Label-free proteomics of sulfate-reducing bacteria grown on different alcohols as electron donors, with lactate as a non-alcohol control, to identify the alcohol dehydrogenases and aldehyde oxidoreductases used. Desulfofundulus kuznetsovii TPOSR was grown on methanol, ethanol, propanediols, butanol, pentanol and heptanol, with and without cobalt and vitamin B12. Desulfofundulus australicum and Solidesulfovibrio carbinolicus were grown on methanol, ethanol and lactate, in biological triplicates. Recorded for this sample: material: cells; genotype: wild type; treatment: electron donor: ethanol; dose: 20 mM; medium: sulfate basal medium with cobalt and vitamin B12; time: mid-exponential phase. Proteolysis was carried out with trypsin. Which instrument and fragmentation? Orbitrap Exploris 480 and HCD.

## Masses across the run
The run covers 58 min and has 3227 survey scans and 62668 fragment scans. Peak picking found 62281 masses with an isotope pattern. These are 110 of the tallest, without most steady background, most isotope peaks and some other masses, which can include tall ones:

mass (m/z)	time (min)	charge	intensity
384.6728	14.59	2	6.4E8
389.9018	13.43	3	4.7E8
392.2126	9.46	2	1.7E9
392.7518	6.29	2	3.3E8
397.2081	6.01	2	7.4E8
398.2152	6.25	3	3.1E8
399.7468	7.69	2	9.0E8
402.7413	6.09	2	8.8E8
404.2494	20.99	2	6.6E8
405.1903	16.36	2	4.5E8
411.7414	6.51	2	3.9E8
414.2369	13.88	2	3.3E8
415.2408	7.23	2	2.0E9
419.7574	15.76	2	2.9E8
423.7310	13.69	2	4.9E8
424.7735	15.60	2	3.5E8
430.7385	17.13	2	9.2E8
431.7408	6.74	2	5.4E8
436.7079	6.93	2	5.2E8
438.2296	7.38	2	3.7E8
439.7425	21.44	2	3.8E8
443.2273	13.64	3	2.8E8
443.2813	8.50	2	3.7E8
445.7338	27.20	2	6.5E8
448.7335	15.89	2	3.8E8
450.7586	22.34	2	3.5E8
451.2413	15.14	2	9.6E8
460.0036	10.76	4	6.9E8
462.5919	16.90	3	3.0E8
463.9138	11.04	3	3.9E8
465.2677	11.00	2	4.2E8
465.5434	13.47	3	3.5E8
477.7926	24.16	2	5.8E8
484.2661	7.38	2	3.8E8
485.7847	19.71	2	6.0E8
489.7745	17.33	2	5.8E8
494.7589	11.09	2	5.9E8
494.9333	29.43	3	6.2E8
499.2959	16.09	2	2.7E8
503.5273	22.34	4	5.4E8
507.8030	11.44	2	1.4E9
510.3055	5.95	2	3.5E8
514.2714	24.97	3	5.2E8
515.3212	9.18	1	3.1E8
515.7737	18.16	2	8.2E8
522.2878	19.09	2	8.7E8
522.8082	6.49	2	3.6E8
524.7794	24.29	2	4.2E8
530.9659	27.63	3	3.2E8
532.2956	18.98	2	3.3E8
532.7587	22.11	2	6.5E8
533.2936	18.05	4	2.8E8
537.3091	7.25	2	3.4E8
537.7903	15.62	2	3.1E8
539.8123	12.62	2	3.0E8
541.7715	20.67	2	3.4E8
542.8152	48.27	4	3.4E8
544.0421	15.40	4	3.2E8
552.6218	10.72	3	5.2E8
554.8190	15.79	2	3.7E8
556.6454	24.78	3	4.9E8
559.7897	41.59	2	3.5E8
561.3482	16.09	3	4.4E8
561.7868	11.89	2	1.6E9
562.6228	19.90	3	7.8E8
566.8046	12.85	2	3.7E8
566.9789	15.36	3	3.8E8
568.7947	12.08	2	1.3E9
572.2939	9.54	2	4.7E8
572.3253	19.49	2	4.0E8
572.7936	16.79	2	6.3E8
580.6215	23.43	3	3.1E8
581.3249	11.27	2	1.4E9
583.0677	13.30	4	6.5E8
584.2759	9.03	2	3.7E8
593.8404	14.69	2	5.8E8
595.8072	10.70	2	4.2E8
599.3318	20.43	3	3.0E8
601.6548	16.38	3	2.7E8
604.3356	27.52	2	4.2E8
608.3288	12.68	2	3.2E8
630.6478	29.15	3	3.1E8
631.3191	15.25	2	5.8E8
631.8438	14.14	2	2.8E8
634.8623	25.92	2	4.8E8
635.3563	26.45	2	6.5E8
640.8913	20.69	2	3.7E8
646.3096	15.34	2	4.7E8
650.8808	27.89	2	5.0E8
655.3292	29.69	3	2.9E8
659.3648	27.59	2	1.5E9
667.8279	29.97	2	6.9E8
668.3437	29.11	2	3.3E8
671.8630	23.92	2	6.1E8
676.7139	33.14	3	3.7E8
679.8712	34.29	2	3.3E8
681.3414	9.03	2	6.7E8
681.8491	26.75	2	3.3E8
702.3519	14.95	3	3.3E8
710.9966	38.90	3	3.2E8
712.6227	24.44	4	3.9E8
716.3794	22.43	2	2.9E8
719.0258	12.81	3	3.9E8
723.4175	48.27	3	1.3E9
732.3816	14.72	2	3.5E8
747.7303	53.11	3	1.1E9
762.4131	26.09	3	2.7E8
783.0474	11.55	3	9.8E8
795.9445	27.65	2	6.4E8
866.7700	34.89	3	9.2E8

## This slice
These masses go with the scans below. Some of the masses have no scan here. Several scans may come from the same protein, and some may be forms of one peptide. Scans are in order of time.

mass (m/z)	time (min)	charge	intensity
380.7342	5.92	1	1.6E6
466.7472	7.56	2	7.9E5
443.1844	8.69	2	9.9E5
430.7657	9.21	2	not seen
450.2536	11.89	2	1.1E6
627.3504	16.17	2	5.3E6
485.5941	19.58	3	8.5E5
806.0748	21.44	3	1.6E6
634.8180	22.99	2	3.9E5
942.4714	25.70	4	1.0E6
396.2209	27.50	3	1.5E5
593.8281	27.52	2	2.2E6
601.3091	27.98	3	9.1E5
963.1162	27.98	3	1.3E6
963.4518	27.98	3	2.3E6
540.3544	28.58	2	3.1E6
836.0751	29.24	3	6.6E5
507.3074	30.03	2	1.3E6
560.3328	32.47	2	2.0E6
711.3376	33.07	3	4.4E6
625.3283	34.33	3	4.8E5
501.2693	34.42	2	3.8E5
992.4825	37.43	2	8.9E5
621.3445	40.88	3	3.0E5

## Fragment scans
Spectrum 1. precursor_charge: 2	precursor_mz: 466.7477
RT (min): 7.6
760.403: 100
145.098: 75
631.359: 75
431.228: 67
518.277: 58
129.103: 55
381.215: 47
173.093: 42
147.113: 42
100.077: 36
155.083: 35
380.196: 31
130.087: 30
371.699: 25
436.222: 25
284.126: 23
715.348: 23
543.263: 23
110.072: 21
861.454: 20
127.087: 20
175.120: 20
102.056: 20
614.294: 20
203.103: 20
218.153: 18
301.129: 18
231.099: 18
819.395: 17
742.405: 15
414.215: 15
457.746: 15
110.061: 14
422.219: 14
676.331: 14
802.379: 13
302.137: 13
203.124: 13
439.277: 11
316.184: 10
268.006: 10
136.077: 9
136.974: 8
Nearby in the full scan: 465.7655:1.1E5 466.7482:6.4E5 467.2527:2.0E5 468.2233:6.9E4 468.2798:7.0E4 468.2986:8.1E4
What each peak is:
147.113 y1
218.153 y2
381.215 y3
518.277 y4
631.359 y5
316.184 y5++
760.403 y6
861.454 y7
431.228 y7++
173.093 b2
302.137 b3
715.348 b6
129.103 y1-H2O
130.087 y1-NH3
371.699 y6-H2O++
422.219 y7-H2O++
155.083 b2-H2O
284.126 b3-H2O
145.098 a2
457.746 p-H2O++
203.103 int(TE-CO)
231.099 int(TE)
301.129 int(HY)
380.196 int(ELH)
414.215 int(LHY)
543.263 int(ELHY)
102.056 imm E
110.072 imm H
136.077 imm Y
Candidate: ATELHYAK (prob. 99%)
Source protein: Alpha/beta hydrolase (C3Y92_16170, A0A4V0YR61, Solidesulfovibrio carbinolicus)

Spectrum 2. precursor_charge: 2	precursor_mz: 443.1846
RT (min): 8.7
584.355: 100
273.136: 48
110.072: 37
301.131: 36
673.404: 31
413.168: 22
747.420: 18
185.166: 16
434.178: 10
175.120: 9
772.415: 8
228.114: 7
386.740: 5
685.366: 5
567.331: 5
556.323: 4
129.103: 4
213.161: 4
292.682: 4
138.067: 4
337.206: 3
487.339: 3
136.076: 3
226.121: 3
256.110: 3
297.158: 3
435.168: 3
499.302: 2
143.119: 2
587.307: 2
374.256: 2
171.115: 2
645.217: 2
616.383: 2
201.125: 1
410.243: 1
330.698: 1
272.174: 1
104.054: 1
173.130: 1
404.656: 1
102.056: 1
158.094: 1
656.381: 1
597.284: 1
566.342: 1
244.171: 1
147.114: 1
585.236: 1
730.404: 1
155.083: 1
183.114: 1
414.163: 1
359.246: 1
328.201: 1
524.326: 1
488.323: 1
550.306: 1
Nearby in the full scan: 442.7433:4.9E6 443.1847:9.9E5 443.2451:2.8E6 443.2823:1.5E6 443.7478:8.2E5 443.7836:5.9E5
What each peak is: no ion series assigned
Candidate: unassigned

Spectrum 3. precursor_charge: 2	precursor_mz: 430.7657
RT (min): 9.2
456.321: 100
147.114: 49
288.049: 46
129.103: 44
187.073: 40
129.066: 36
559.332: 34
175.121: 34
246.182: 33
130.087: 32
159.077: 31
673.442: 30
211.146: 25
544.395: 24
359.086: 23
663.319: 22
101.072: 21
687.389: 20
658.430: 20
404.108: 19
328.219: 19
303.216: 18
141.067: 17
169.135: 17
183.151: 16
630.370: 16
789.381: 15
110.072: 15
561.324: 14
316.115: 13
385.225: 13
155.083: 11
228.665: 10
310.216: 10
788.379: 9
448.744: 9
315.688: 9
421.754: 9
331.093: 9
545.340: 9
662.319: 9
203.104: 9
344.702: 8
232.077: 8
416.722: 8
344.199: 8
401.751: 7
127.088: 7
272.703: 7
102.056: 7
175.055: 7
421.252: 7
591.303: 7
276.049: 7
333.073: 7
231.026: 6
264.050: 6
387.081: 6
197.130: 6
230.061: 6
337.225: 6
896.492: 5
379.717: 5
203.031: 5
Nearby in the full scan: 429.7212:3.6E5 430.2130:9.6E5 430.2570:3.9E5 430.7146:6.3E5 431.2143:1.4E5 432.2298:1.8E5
What each peak is:
175.121 y1
303.216 y2
545.340 y4
658.430 y5
203.104 b2
102.056 imm E
Candidate: TTLEIKR (prob. 55%)
Source protein: Ribonucleoside triphosphate reductase (C3Y92_01000, A0A4P6HQ04, Solidesulfovibrio carbinolicus), if the peptide is right

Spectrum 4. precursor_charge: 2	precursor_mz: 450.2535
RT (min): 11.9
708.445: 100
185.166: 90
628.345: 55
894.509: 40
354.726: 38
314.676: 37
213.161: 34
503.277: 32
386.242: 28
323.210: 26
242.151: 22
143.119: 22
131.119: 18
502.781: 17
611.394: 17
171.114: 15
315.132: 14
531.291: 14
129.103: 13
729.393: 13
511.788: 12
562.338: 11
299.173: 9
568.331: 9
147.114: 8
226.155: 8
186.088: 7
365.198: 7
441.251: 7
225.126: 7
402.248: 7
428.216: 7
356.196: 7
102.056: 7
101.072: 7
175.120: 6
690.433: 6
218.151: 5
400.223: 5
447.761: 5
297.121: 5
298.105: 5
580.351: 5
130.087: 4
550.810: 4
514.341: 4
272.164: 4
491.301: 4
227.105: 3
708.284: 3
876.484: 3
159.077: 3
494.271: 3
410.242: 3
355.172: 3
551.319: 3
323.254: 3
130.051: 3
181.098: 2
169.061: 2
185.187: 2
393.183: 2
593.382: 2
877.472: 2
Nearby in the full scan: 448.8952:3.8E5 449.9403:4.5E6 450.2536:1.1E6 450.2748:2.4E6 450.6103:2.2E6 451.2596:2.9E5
What each peak is:
175.120 y1
402.248 y3
531.291 y4
628.345 y5
314.676 y5++
729.393 y6
365.198 y6++
171.114 b2
272.164 b3
356.196 y6-H2O++
143.119 a2
441.251 p-H2O++
101.072 imm Q
102.056 imm E
Candidate: GLTPEQVR (prob. 75%)
Source protein: Alpha/beta hydrolase (C3Y92_16170, A0A4V0YR61, Solidesulfovibrio carbinolicus), if the peptide is right
Likely co-fragmented peptide: IVIQGEPPKPAAK [z=3] - y1 147.114, b2 213.161, y2 218.151, y4 386.242, y5 514.341, y6 611.394, y7 708.445, y9 894.509

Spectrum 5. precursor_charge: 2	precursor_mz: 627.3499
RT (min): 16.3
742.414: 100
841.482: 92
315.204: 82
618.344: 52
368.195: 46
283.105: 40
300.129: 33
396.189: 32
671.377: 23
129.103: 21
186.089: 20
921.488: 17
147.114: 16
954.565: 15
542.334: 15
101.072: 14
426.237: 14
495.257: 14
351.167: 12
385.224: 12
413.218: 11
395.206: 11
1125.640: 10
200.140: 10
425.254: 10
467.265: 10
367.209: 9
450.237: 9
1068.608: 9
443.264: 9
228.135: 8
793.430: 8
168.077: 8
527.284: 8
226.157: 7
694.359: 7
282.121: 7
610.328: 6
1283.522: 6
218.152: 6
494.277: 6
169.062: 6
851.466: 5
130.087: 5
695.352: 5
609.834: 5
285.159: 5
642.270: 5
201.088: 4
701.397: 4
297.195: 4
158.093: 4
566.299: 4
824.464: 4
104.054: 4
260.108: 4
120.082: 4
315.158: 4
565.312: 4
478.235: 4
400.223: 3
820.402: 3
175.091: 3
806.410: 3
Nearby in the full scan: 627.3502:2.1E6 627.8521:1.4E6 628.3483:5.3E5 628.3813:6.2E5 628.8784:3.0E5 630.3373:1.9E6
What each peak is:
147.114 y1
218.152 y2
315.204 y3
443.264 y4
542.334 y5
671.377 y6
742.414 y7
841.482 y8
954.565 y9
1068.608 y10
1125.640 y11
186.089 b2
300.129 b3
413.218 b4
129.103 y1-H2O
130.087 y1-NH3
200.140 y2-H2O
297.195 y3-H2O
425.254 y4-H2O
426.237 y4-NH3
824.464 y8-NH3
168.077 b2-H2O
169.062 b2-NH3
282.121 b3-H2O
283.105 b3-NH3
395.206 b4-H2O
396.189 b4-NH3
494.277 b5-H2O
495.257 b5-NH3
565.312 b6-H2O
566.299 b6-NH3
694.359 b7-H2O
793.430 b8-H2O
921.488 b9-H2O
101.072 a1
158.093 a2
385.224 a4
618.344 p-H2O++
201.088 int(AE)
228.135 int(NI)
285.159 int(GNI)
Candidate: QGNIVAEVQPAK (prob. 99%)
Source protein: Cytochrome ubiquinol oxidase subunit I (C3Y92_12990, A0A4P6HLR3, Solidesulfovibrio carbinolicus)

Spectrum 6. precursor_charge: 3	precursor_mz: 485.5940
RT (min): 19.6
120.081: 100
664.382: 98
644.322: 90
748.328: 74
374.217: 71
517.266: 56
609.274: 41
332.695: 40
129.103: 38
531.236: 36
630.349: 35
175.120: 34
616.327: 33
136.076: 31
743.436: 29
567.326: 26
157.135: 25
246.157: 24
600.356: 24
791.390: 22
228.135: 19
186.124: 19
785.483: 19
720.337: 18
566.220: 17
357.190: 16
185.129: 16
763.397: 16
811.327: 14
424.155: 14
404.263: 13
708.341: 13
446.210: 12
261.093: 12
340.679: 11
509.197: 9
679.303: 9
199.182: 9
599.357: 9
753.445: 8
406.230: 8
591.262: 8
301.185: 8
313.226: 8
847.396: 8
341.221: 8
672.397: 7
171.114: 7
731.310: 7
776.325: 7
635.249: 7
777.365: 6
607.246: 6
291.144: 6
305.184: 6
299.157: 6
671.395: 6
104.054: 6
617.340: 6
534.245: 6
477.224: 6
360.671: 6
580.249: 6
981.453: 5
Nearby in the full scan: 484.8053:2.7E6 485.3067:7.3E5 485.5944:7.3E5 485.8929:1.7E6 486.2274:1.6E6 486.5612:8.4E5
What each peak is:
175.120 y1
404.263 y3
567.326 y4
664.382 y5
332.695 y5++
406.230 y6++
531.236 b5
644.322 b6
791.390 b7
616.327 a6
763.397 a7
104.054 imm M
120.081 imm F
136.076 imm Y
Candidate: RMDAGLFPYTKR (prob. 99%)
Source protein: Ribonucleoside triphosphate reductase (C3Y92_01000, A0A4P6HQ04, Solidesulfovibrio carbinolicus)
Likely co-fragmented peptide: GGIIIPDSAK [z=2] - b3 228.135, y3 305.184, b4 341.221, y5 517.266, y6 630.349, y7 743.436

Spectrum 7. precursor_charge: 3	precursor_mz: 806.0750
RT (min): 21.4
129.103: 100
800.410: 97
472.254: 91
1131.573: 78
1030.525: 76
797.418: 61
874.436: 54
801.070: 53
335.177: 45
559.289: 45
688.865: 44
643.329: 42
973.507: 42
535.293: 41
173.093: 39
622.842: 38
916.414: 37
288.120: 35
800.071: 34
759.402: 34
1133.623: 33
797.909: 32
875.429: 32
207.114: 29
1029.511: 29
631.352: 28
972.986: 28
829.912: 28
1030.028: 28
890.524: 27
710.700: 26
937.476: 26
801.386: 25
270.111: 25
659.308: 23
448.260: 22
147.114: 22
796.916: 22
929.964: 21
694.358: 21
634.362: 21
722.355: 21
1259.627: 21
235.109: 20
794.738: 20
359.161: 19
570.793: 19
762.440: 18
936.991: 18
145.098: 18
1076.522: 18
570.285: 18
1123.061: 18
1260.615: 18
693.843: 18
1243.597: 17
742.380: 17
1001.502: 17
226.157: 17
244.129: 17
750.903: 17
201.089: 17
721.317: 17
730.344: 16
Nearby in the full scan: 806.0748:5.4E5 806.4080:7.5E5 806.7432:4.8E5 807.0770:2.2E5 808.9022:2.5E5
What each peak is:
147.114 y1
472.254 y4
559.289 y5
759.402 y7
874.436 y8
973.507 y9
1030.525 y10
1131.573 y11
1259.627 y12
750.903 y14++
936.991 y18++
1029.511 y20++
173.093 b2
288.120 b3
359.161 b4
659.308 b7
730.344 b8
801.386 b9
916.414 b10
643.329 b13++
693.843 b14++
722.355 b15++
972.986 b20++
129.103 y1-H2O
244.129 y2-NH3
742.380 y7-NH3
270.111 b3-H2O
570.285 b12-H2O++
570.793 b12-NH3++
145.098 a2
800.071 p-H2O+++
800.410 p-NH3+++
Candidate: ATDAGKDAADKLQTGVDSLSPNNK (prob. 99%)
Source protein: Alpha/beta hydrolase (C3Y92_16170, A0A4V0YR61, Solidesulfovibrio carbinolicus)

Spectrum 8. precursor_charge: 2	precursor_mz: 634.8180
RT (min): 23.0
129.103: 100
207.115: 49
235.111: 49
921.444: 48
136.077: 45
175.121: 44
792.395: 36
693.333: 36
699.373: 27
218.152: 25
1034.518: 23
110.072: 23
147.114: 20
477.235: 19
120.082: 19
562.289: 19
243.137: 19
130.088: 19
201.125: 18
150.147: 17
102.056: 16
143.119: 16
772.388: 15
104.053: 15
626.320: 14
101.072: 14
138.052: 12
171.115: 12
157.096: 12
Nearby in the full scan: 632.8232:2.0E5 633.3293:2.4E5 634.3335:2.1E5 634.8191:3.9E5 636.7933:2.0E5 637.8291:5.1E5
What each peak is:
147.114 y1
218.152 y2
562.289 y6
693.333 y7
792.395 y8
921.444 y9
1034.518 y10
235.111 b2
477.235 b4
129.103 y1-H2O
130.088 y1-NH3
201.125 y2-NH3
207.115 a2
243.137 int(IE)
102.056 imm E
104.053 imm M
136.077 imm Y
Candidate: AYIEVMTAGDAK (prob. 99%)
Source protein: Ribonucleoside triphosphate reductase (C3Y92_01000, A0A4P6HQ04, Solidesulfovibrio carbinolicus)

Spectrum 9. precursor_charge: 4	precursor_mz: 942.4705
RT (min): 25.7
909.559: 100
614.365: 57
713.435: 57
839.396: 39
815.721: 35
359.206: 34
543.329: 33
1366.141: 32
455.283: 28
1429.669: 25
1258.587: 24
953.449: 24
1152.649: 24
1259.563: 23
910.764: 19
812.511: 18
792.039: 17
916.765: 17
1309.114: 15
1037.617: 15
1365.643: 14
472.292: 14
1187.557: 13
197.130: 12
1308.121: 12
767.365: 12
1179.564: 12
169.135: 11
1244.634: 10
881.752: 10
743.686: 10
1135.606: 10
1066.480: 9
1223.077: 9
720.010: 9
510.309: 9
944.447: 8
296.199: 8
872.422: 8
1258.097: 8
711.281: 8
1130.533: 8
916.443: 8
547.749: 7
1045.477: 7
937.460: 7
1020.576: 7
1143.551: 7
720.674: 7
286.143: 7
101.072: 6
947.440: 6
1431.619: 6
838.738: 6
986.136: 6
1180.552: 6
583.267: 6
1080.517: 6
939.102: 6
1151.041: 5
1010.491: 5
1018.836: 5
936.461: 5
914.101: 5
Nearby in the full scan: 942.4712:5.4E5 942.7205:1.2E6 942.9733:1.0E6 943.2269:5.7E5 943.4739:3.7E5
What each peak is:
359.206 y3
472.292 y4
543.329 y5
614.365 y6
713.435 y7
812.511 y8
909.559 y9
455.283 y9++
1037.617 y10
1152.649 y11
711.281 b6
1066.480 b10
1179.564 b11
1080.517 b20++
720.674 b20+++
1187.557 b22++
792.039 b22+++
1223.077 b23++
815.721 b23+++
1258.587 b24++
839.396 b24+++
1308.121 b25++
872.422 b25+++
1365.643 b26++
910.764 b26+++
1429.669 b27++
953.449 b27+++
1018.836 b29+++
1020.576 y10-NH3
510.309 y10-H2O++
1135.606 y11-NH3
286.143 a3
169.135 int(PV-CO)
197.130 int(PV)
296.199 int(PVV)
101.072 imm Q
1366.141 b26++ 13C
Candidate: SEPMEHGNLALTPTSDRHDAVDAAVDQPVVAAIPSR (prob. 90%)
Source protein: Ribonucleoside triphosphate reductase (C3Y92_01000, A0A4P6HQ04, Solidesulfovibrio carbinolicus)

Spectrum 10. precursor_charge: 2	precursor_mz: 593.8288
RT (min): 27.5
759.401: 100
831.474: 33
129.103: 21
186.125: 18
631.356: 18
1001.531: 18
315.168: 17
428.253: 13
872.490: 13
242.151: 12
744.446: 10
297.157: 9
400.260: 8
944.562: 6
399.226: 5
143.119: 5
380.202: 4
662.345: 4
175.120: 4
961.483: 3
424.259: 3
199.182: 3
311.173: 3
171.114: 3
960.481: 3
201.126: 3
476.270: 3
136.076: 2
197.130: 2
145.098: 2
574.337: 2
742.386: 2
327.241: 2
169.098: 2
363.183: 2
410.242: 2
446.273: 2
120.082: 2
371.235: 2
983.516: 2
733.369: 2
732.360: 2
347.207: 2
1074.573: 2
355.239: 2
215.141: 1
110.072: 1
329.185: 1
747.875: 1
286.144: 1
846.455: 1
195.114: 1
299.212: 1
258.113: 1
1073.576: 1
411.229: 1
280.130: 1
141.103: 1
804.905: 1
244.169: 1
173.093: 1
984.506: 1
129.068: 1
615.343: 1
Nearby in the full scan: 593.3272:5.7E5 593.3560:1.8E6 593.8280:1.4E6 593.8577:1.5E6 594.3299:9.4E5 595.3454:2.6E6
What each peak is:
175.120 y1
363.183 y3
476.270 y4
662.345 y5
759.401 y6
380.202 y6++
872.490 y7
1001.531 y8
186.125 b2
315.168 b3
428.253 b4
983.516 y8-H2O
984.506 y8-NH3
169.098 b2-NH3
297.157 b3-H2O
410.242 b4-H2O
411.229 b4-NH3
400.260 a4
Candidate: GKEIPWLMGR (prob. 99%)
Source protein: Alpha/beta hydrolase (C3Y92_16170, A0A4V0YR61, Solidesulfovibrio carbinolicus)
Likely co-fragmented peptide: AGLISLGQVTAR [z=2] - b2 129.068, b3 242.151, y3 347.207, b4 355.239, y4 446.273, y5 574.337, y6 631.356, y7 744.446, y8 831.474, y9 944.562

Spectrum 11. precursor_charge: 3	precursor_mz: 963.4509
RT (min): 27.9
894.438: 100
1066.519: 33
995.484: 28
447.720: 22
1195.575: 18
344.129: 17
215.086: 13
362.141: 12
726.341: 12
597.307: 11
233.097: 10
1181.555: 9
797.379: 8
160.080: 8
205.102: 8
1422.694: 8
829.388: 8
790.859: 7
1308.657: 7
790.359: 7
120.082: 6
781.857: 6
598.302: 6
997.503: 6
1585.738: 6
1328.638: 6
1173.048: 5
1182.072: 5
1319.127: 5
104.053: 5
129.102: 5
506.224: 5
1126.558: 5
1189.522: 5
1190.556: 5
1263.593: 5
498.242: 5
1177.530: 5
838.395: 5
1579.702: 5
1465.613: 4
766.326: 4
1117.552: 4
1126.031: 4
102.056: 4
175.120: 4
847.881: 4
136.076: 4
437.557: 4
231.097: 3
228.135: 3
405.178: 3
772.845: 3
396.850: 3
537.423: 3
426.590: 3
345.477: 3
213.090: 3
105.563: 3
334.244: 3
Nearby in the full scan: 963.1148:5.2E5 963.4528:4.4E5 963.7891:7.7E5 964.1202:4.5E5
What each peak is:
175.120 y1
597.307 y5
726.341 y6
797.379 y7
894.438 y8
447.720 y8++
995.484 y9
498.242 y9++
1066.519 y10
1195.575 y11
1308.657 y12
1422.694 y13
1585.738 y14
997.503 y18++
1126.031 y20++
1263.593 y22++
233.097 b2
362.141 b3
1465.613 b12
1579.702 b13
790.359 b13++
1177.530 y11-H2O
1181.555 y21-NH3++
1319.127 y23-H2O++
215.086 b2-H2O
344.129 b3-H2O
205.102 a2
213.090 int(TE-H2O)
228.135 int(NL)
231.097 int(TE)
405.178 int(EFQ)
506.224 int(TEFQ)
102.056 imm E
104.053 imm M
120.082 imm F
136.076 imm Y
790.859 b13++ 13C
Candidate: MTEFQEQTGHLYNLEATPAEGTTYR selected as M+1 (prob. 99%)
Source protein: Ribonucleoside triphosphate reductase (C3Y92_01000, A0A4P6HQ04, Solidesulfovibrio carbinolicus)

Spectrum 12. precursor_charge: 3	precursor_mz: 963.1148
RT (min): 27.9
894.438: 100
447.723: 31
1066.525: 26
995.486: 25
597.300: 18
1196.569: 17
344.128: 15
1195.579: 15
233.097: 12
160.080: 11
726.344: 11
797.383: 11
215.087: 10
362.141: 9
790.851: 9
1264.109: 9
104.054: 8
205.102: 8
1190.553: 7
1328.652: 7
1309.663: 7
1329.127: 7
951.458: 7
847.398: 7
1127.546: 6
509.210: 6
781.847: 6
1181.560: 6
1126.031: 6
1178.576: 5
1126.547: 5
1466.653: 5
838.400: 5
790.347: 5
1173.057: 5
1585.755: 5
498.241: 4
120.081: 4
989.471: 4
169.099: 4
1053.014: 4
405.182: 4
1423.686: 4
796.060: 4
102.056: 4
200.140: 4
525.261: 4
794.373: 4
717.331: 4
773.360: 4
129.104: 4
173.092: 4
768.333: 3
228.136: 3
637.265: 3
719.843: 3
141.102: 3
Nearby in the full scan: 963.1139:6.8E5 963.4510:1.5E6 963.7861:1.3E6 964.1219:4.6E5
What each peak is:
597.300 y5
726.344 y6
797.383 y7
894.438 y8
447.723 y8++
995.486 y9
498.241 y9++
1066.525 y10
1195.579 y11
1585.755 y14
1126.031 y20++
233.097 b2
362.141 b3
509.210 b4
637.265 b5
790.347 b13++
525.261 y10-NH3++
1053.014 y19-NH3++
1181.560 y21-NH3++
215.087 b2-H2O
344.128 b3-H2O
781.847 b13-NH3++
205.102 a2
141.102 int(PA-CO)
169.099 int(PA)
173.092 int(AT)
200.140 int(NL-CO)
228.136 int(NL)
405.182 int(EFQ)
102.056 imm E
104.054 imm M
120.081 imm F
790.851 b13++ 13C
Candidate: MTEFQEQTGHLYNLEATPAEGTTYR (prob. 99%)
Source protein: Ribonucleoside triphosphate reductase (C3Y92_01000, A0A4P6HQ04, Solidesulfovibrio carbinolicus)

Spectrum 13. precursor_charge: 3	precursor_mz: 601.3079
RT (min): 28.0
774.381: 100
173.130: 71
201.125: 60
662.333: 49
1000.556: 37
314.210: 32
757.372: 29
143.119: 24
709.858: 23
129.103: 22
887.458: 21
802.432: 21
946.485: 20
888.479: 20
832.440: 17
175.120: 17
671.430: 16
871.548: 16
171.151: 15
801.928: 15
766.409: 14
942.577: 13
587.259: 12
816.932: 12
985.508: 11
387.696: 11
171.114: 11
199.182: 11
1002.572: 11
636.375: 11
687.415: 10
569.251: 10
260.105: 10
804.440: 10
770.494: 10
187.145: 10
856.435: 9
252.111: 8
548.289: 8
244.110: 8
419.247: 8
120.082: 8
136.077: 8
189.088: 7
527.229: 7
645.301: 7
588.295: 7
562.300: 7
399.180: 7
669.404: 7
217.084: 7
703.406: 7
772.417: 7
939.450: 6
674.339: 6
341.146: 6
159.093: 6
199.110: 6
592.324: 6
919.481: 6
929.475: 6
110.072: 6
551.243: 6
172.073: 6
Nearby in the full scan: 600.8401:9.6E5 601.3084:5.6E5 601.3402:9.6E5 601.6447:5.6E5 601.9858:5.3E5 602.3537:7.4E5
What each peak is:
175.120 y1
419.247 y3
548.289 y4
662.333 y5
832.440 y7
946.485 y8
252.111 b2
399.180 b3
587.259 b5
757.372 b7
856.435 b8
645.301 y5-NH3
569.251 b5-H2O
110.072 imm H
120.082 imm F
Candidate: NHFSTIGVNGINEMIR (prob. 99%)
Source protein: Ribonucleoside triphosphate reductase (C3Y92_01000, A0A4P6HQ04, Solidesulfovibrio carbinolicus)

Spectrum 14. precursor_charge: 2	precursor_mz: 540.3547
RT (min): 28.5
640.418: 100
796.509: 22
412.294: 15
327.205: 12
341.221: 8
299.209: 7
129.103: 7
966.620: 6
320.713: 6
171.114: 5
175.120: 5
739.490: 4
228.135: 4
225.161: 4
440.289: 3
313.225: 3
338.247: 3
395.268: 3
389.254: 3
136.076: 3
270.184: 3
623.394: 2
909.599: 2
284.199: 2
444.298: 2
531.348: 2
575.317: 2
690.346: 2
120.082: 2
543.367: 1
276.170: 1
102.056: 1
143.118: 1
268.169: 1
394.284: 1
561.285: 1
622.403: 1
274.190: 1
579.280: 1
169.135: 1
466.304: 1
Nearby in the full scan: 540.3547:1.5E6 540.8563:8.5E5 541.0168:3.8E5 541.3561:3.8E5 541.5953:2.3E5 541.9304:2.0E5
What each peak is:
175.120 y1
274.190 y2
444.298 y4
543.367 y5
640.418 y6
320.713 y6++
739.490 y7
796.509 y8
909.599 y9
966.620 y10
171.114 b2
284.199 b3
341.221 b4
440.289 b5
623.394 y6-NH3
143.118 a2
313.225 a4
412.294 a5
531.348 p-H2O++
228.135 int(GLG)
268.169 int(PVA)
270.184 int(LGV)
327.205 int(GLGV)
466.304 int(PVAVV)
Candidate: LGLGVPVAVVR (prob. 99%)
Source protein: Alpha/beta hydrolase (C3Y92_16170, A0A4V0YR61, Solidesulfovibrio carbinolicus)

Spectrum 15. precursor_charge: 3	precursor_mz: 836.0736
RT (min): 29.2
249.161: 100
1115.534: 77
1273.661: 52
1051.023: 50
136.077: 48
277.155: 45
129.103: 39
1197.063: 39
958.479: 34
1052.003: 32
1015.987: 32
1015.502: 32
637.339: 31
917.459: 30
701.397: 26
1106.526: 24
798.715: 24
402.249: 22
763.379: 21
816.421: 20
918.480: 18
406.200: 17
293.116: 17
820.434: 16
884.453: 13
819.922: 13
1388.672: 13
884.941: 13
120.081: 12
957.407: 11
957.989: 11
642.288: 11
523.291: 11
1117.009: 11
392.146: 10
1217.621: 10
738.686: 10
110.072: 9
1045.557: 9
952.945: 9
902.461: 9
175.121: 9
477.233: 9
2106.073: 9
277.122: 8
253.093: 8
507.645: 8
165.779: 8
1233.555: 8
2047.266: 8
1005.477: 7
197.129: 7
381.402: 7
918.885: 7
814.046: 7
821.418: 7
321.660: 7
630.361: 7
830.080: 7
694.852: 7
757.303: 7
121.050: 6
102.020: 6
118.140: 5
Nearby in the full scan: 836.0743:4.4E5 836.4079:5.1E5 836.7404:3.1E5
What each peak is:
175.121 y1
402.249 y4
630.361 y6
701.397 y7
816.421 y8
917.459 y9
1045.557 y10
523.291 y10++
1273.661 y12
637.339 y12++
1388.672 y13
694.852 y13++
763.379 y14++
819.922 y15++
884.453 y16++
957.989 y17++
1015.502 y18++
1051.023 y19++
1115.534 y20++
1197.063 y21++
277.155 b2
406.200 b3
477.233 b4
1233.555 b10
1106.526 y20-H2O++
249.161 a2
830.080 p-H2O+++
253.093 int(HD)
277.122 int(FE)
293.116 int(YE)
392.146 int(DFE)
110.072 imm H
120.081 imm F
136.077 imm Y
Candidate: IYEADFEIHDPMKTDALDVAGR (prob. 99%)
Source protein: Alpha/beta hydrolase (C3Y92_16170, A0A4V0YR61, Solidesulfovibrio carbinolicus)

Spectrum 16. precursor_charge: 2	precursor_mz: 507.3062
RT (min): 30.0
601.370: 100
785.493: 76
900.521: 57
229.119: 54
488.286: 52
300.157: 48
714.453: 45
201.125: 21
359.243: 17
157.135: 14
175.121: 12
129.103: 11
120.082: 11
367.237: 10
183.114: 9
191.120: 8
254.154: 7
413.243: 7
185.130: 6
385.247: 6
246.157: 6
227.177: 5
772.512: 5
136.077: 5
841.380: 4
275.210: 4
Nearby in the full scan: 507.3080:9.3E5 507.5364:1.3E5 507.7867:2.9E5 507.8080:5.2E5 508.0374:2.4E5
What each peak is:
175.121 y1
246.157 y2
359.243 y3
488.286 y4
601.370 y5
714.453 y6
785.493 y7
900.521 y8
229.119 b2
300.157 b3
413.243 b4
201.125 a2
385.247 a4
157.135 int(AL-CO)
185.130 int(AL)
227.177 int(LL)
Candidate: LDALLEIAR (prob. 99%)
Source protein: Ribonucleoside triphosphate reductase (C3Y92_01000, A0A4P6HQ04, Solidesulfovibrio carbinolicus)

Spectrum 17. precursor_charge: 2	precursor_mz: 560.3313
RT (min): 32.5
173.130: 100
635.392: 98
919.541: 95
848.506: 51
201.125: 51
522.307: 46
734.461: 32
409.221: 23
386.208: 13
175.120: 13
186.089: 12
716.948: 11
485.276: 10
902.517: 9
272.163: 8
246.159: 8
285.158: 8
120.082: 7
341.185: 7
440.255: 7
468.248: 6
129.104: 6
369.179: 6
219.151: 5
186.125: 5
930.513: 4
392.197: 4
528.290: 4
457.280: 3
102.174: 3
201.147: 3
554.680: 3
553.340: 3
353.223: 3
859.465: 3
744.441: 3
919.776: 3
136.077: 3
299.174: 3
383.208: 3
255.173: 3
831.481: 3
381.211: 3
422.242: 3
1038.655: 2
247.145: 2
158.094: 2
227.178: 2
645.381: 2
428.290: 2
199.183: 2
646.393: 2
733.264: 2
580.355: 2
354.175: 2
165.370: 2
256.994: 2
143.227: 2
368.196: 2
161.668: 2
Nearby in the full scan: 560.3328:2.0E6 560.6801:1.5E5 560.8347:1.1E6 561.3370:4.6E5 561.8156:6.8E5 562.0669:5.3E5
What each peak is:
175.120 y1
246.159 y2
409.221 y3
522.307 y4
635.392 y5
734.461 y6
848.506 y7
919.541 y8
201.125 b2
272.163 b3
386.208 b4
485.276 b5
158.094 y1-NH3
392.197 y3-NH3
831.481 y7-NH3
902.517 y8-NH3
368.196 b4-H2O
369.179 b4-NH3
468.248 b5-NH3
580.355 b6-H2O
173.130 a2
457.280 a5
186.089 int(AN)
199.183 int(LL-CO)
227.178 int(LL)
285.158 int(ANV)
299.174 int(LAN)
136.077 imm Y
Candidate: SLANVLLYAR (prob. 99%)
Source protein: Alpha/beta hydrolase (C3Y92_16170, A0A4V0YR61, Solidesulfovibrio carbinolicus)

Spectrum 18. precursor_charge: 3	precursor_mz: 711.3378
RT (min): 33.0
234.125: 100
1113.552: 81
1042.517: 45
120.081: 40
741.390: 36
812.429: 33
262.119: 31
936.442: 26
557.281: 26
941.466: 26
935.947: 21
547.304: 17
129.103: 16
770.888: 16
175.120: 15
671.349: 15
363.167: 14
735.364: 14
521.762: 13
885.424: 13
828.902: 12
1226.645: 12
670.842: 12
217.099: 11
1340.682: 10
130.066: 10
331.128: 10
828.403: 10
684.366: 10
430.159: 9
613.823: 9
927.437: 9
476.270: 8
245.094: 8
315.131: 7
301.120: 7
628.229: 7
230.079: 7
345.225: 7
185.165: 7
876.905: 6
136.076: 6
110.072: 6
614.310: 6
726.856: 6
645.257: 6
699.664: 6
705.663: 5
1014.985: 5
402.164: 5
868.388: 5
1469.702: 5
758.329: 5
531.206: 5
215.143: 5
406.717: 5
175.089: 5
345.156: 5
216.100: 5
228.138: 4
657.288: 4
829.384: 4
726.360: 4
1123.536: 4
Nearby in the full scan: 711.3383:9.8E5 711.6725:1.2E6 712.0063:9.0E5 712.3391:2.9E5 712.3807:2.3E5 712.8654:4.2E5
What each peak is:
175.120 y1
345.225 y3
476.270 y4
547.304 y5
684.366 y6
741.390 y7
812.429 y8
406.717 y8++
941.466 y9
1042.517 y10
521.762 y10++
1113.552 y11
557.281 y11++
1226.645 y12
613.823 y12++
1340.682 y13
670.842 y13++
1469.702 y14
735.364 y14++
770.888 y15++
828.403 y16++
885.424 y17++
935.947 y18++
262.119 b2
363.167 b3
726.360 y14-H2O++
726.856 y14-NH3++
876.905 y17-NH3++
927.437 y18-NH3++
245.094 b2-NH3
345.156 b3-H2O
645.257 b6-H2O
234.125 a2
705.663 p-NH3+++
216.100 int(TN)
228.138 int(NI)
230.079 int(ND)
315.131 int(AEN)
331.128 int(TND)
402.164 int(TNDA)
430.159 int(NDAE)
110.072 imm H
120.081 imm F
671.349 y13++ 13C
828.902 y16++ 13C
936.442 y18++ 13C
Candidate: NFTNDAENIATEAGHAMAVR (prob. 99%)
Source protein: Ribonucleoside triphosphate reductase (C3Y92_01000, A0A4P6HQ04, Solidesulfovibrio carbinolicus)

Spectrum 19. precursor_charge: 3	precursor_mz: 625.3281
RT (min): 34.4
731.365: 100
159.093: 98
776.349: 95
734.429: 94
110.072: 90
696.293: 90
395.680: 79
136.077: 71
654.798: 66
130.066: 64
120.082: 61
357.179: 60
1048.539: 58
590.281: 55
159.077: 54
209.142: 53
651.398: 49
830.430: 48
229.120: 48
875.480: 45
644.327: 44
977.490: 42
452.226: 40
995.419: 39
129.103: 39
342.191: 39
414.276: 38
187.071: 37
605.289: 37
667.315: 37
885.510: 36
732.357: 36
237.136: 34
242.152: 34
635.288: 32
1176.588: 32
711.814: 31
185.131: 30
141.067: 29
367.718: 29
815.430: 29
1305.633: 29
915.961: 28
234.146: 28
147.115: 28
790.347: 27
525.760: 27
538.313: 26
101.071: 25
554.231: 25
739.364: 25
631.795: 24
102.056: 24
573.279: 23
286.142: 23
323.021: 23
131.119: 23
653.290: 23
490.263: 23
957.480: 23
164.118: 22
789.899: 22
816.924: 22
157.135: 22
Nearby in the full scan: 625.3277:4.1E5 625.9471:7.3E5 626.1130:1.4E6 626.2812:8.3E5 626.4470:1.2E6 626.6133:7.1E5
What each peak is:
573.279 y4
644.327 y5
731.365 y6
830.430 y7
977.490 y8
1048.539 y9
1176.588 y10
1305.633 y11
816.924 y14++
242.152 b2
357.179 b3
101.071 imm Q
102.056 imm E
110.072 imm H
120.082 imm F
Candidate: IQDIVEQAFVSANHFR (prob. 99%)
Source protein: Ribonucleoside triphosphate reductase (C3Y92_01000, A0A4P6HQ04, Solidesulfovibrio carbinolicus)

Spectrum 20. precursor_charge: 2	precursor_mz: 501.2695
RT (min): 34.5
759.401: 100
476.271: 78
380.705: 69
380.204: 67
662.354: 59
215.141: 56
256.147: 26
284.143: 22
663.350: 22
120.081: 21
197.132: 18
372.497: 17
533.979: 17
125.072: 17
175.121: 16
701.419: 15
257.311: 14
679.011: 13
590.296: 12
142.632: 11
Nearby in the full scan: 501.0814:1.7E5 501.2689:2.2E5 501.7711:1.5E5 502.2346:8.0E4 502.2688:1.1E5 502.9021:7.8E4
Against scan 10, this peptide measures about 185.12 Da lighter. Recurring here: scan 10's y1, y4, y5, y6 and y6++.
What each peak is:
175.121 y1
476.271 y4
662.354 y5
759.401 y6
380.204 y6++
215.141 a2
256.147 int(PW-CO)
284.143 int(PW)
Candidate: EIPWLMGR (prob. 90%)
Source protein: Alpha/beta hydrolase (C3Y92_16170, A0A4V0YR61, Solidesulfovibrio carbinolicus)

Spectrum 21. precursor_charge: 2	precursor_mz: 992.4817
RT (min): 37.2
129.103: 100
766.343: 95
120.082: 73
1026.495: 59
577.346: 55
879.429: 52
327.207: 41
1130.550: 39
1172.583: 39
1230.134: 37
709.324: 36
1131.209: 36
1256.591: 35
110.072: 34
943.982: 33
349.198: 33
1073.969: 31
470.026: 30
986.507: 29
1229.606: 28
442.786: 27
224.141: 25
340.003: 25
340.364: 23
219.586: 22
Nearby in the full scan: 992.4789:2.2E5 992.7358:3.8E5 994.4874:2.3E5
What each peak is: no ion series assigned
Candidate: no peptide assigned

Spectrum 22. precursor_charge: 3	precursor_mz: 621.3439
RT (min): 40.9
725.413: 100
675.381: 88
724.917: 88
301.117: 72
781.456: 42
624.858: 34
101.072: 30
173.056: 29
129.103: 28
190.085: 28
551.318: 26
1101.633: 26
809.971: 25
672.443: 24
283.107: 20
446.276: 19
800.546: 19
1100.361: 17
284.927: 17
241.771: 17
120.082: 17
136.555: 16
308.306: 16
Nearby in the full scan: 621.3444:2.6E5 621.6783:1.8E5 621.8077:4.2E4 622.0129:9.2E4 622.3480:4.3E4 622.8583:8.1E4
What each peak is:
446.276 y4
672.443 y6
800.546 y7
1101.633 y10
551.318 y10++
624.858 y11++
675.381 y12++
724.917 y13++
781.456 y14++
173.056 b2
301.117 b3
283.107 b3-H2O
101.072 imm Q
120.082 imm F
725.413 y13++ 13C
Candidate: DGQIVTFDADKILSAIR (prob. 99%)
Source protein: Ribonucleoside triphosphate reductase (C3Y92_01000, A0A4P6HQ04, Solidesulfovibrio carbinolicus)

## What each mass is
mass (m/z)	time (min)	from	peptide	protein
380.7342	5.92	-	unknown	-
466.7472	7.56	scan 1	ATELHYAK	Alpha/beta hydrolase (A0A4V0YR61)
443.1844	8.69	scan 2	unknown	-
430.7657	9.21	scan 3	TTLEIKR (uncertain)	Ribonucleoside triphosphate reductase (A0A4P6HQ04), if the peptide is right
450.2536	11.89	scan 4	GLTPEQVR (uncertain)	Alpha/beta hydrolase (A0A4V0YR61), if the peptide is right
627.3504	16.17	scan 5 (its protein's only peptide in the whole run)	QGNIVAEVQPAK	Cytochrome ubiquinol oxidase subunit I (A0A4P6HLR3) (rests on one peptide)
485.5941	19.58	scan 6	RMDAGLFPYTKR	Ribonucleoside triphosphate reductase (A0A4P6HQ04)
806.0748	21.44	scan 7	ATDAGKDAADKLQTGVDSLSPNNK	Alpha/beta hydrolase (A0A4V0YR61)
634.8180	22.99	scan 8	AYIEVMTAGDAK	Ribonucleoside triphosphate reductase (A0A4P6HQ04)
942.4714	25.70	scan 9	SEPMEHGNLALTPTSDRHDAVDAAVDQPVVAAIPSR	Ribonucleoside triphosphate reductase (A0A4P6HQ04)
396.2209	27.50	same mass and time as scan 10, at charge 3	GKEIPWLMGR	Alpha/beta hydrolase (A0A4V0YR61)
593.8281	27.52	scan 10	GKEIPWLMGR	Alpha/beta hydrolase (A0A4V0YR61)
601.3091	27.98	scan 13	NHFSTIGVNGINEMIR	Ribonucleoside triphosphate reductase (A0A4P6HQ04)
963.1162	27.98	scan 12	MTEFQEQTGHLYNLEATPAEGTTYR	Ribonucleoside triphosphate reductase (A0A4P6HQ04)
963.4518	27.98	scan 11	MTEFQEQTGHLYNLEATPAEGTTYR selected as M+1	Ribonucleoside triphosphate reductase (A0A4P6HQ04)
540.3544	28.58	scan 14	LGLGVPVAVVR	Alpha/beta hydrolase (A0A4V0YR61)
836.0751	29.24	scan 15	IYEADFEIHDPMKTDALDVAGR	Alpha/beta hydrolase (A0A4V0YR61)
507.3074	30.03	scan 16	LDALLEIAR	Ribonucleoside triphosphate reductase (A0A4P6HQ04)
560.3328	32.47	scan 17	SLANVLLYAR	Alpha/beta hydrolase (A0A4V0YR61)
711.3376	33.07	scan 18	NFTNDAENIATEAGHAMAVR	Ribonucleoside triphosphate reductase (A0A4P6HQ04)
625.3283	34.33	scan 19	IQDIVEQAFVSANHFR	Ribonucleoside triphosphate reductase (A0A4P6HQ04)
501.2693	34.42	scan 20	EIPWLMGR	Alpha/beta hydrolase (A0A4V0YR61)
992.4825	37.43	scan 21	unknown	-
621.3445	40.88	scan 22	DGQIVTFDADKILSAIR	Ribonucleoside triphosphate reductase (A0A4P6HQ04)

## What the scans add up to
- Scans 1, 7, 10, 14, 15, 17 and 20: 7 peptides of Alpha/beta hydrolase (C3Y92_16170, A0A4V0YR61, Solidesulfovibrio carbinolicus). These scans cover residues 153-180, 218-228, 271-292 and 526-549 of its 628 residues. Scan 4 may belong here too.
- Scans 6, 8, 9, 11, 12, 13, 16, 18, 19 and 22: 9 peptides of Ribonucleoside triphosphate reductase (C3Y92_01000, A0A4P6HQ04, Solidesulfovibrio carbinolicus). These scans cover residues 2-37, 42-58, 97-112, 346-357, 465-473, 486-497, 504-539 and 548-572 of its 729 residues. Scan 3 may belong here too.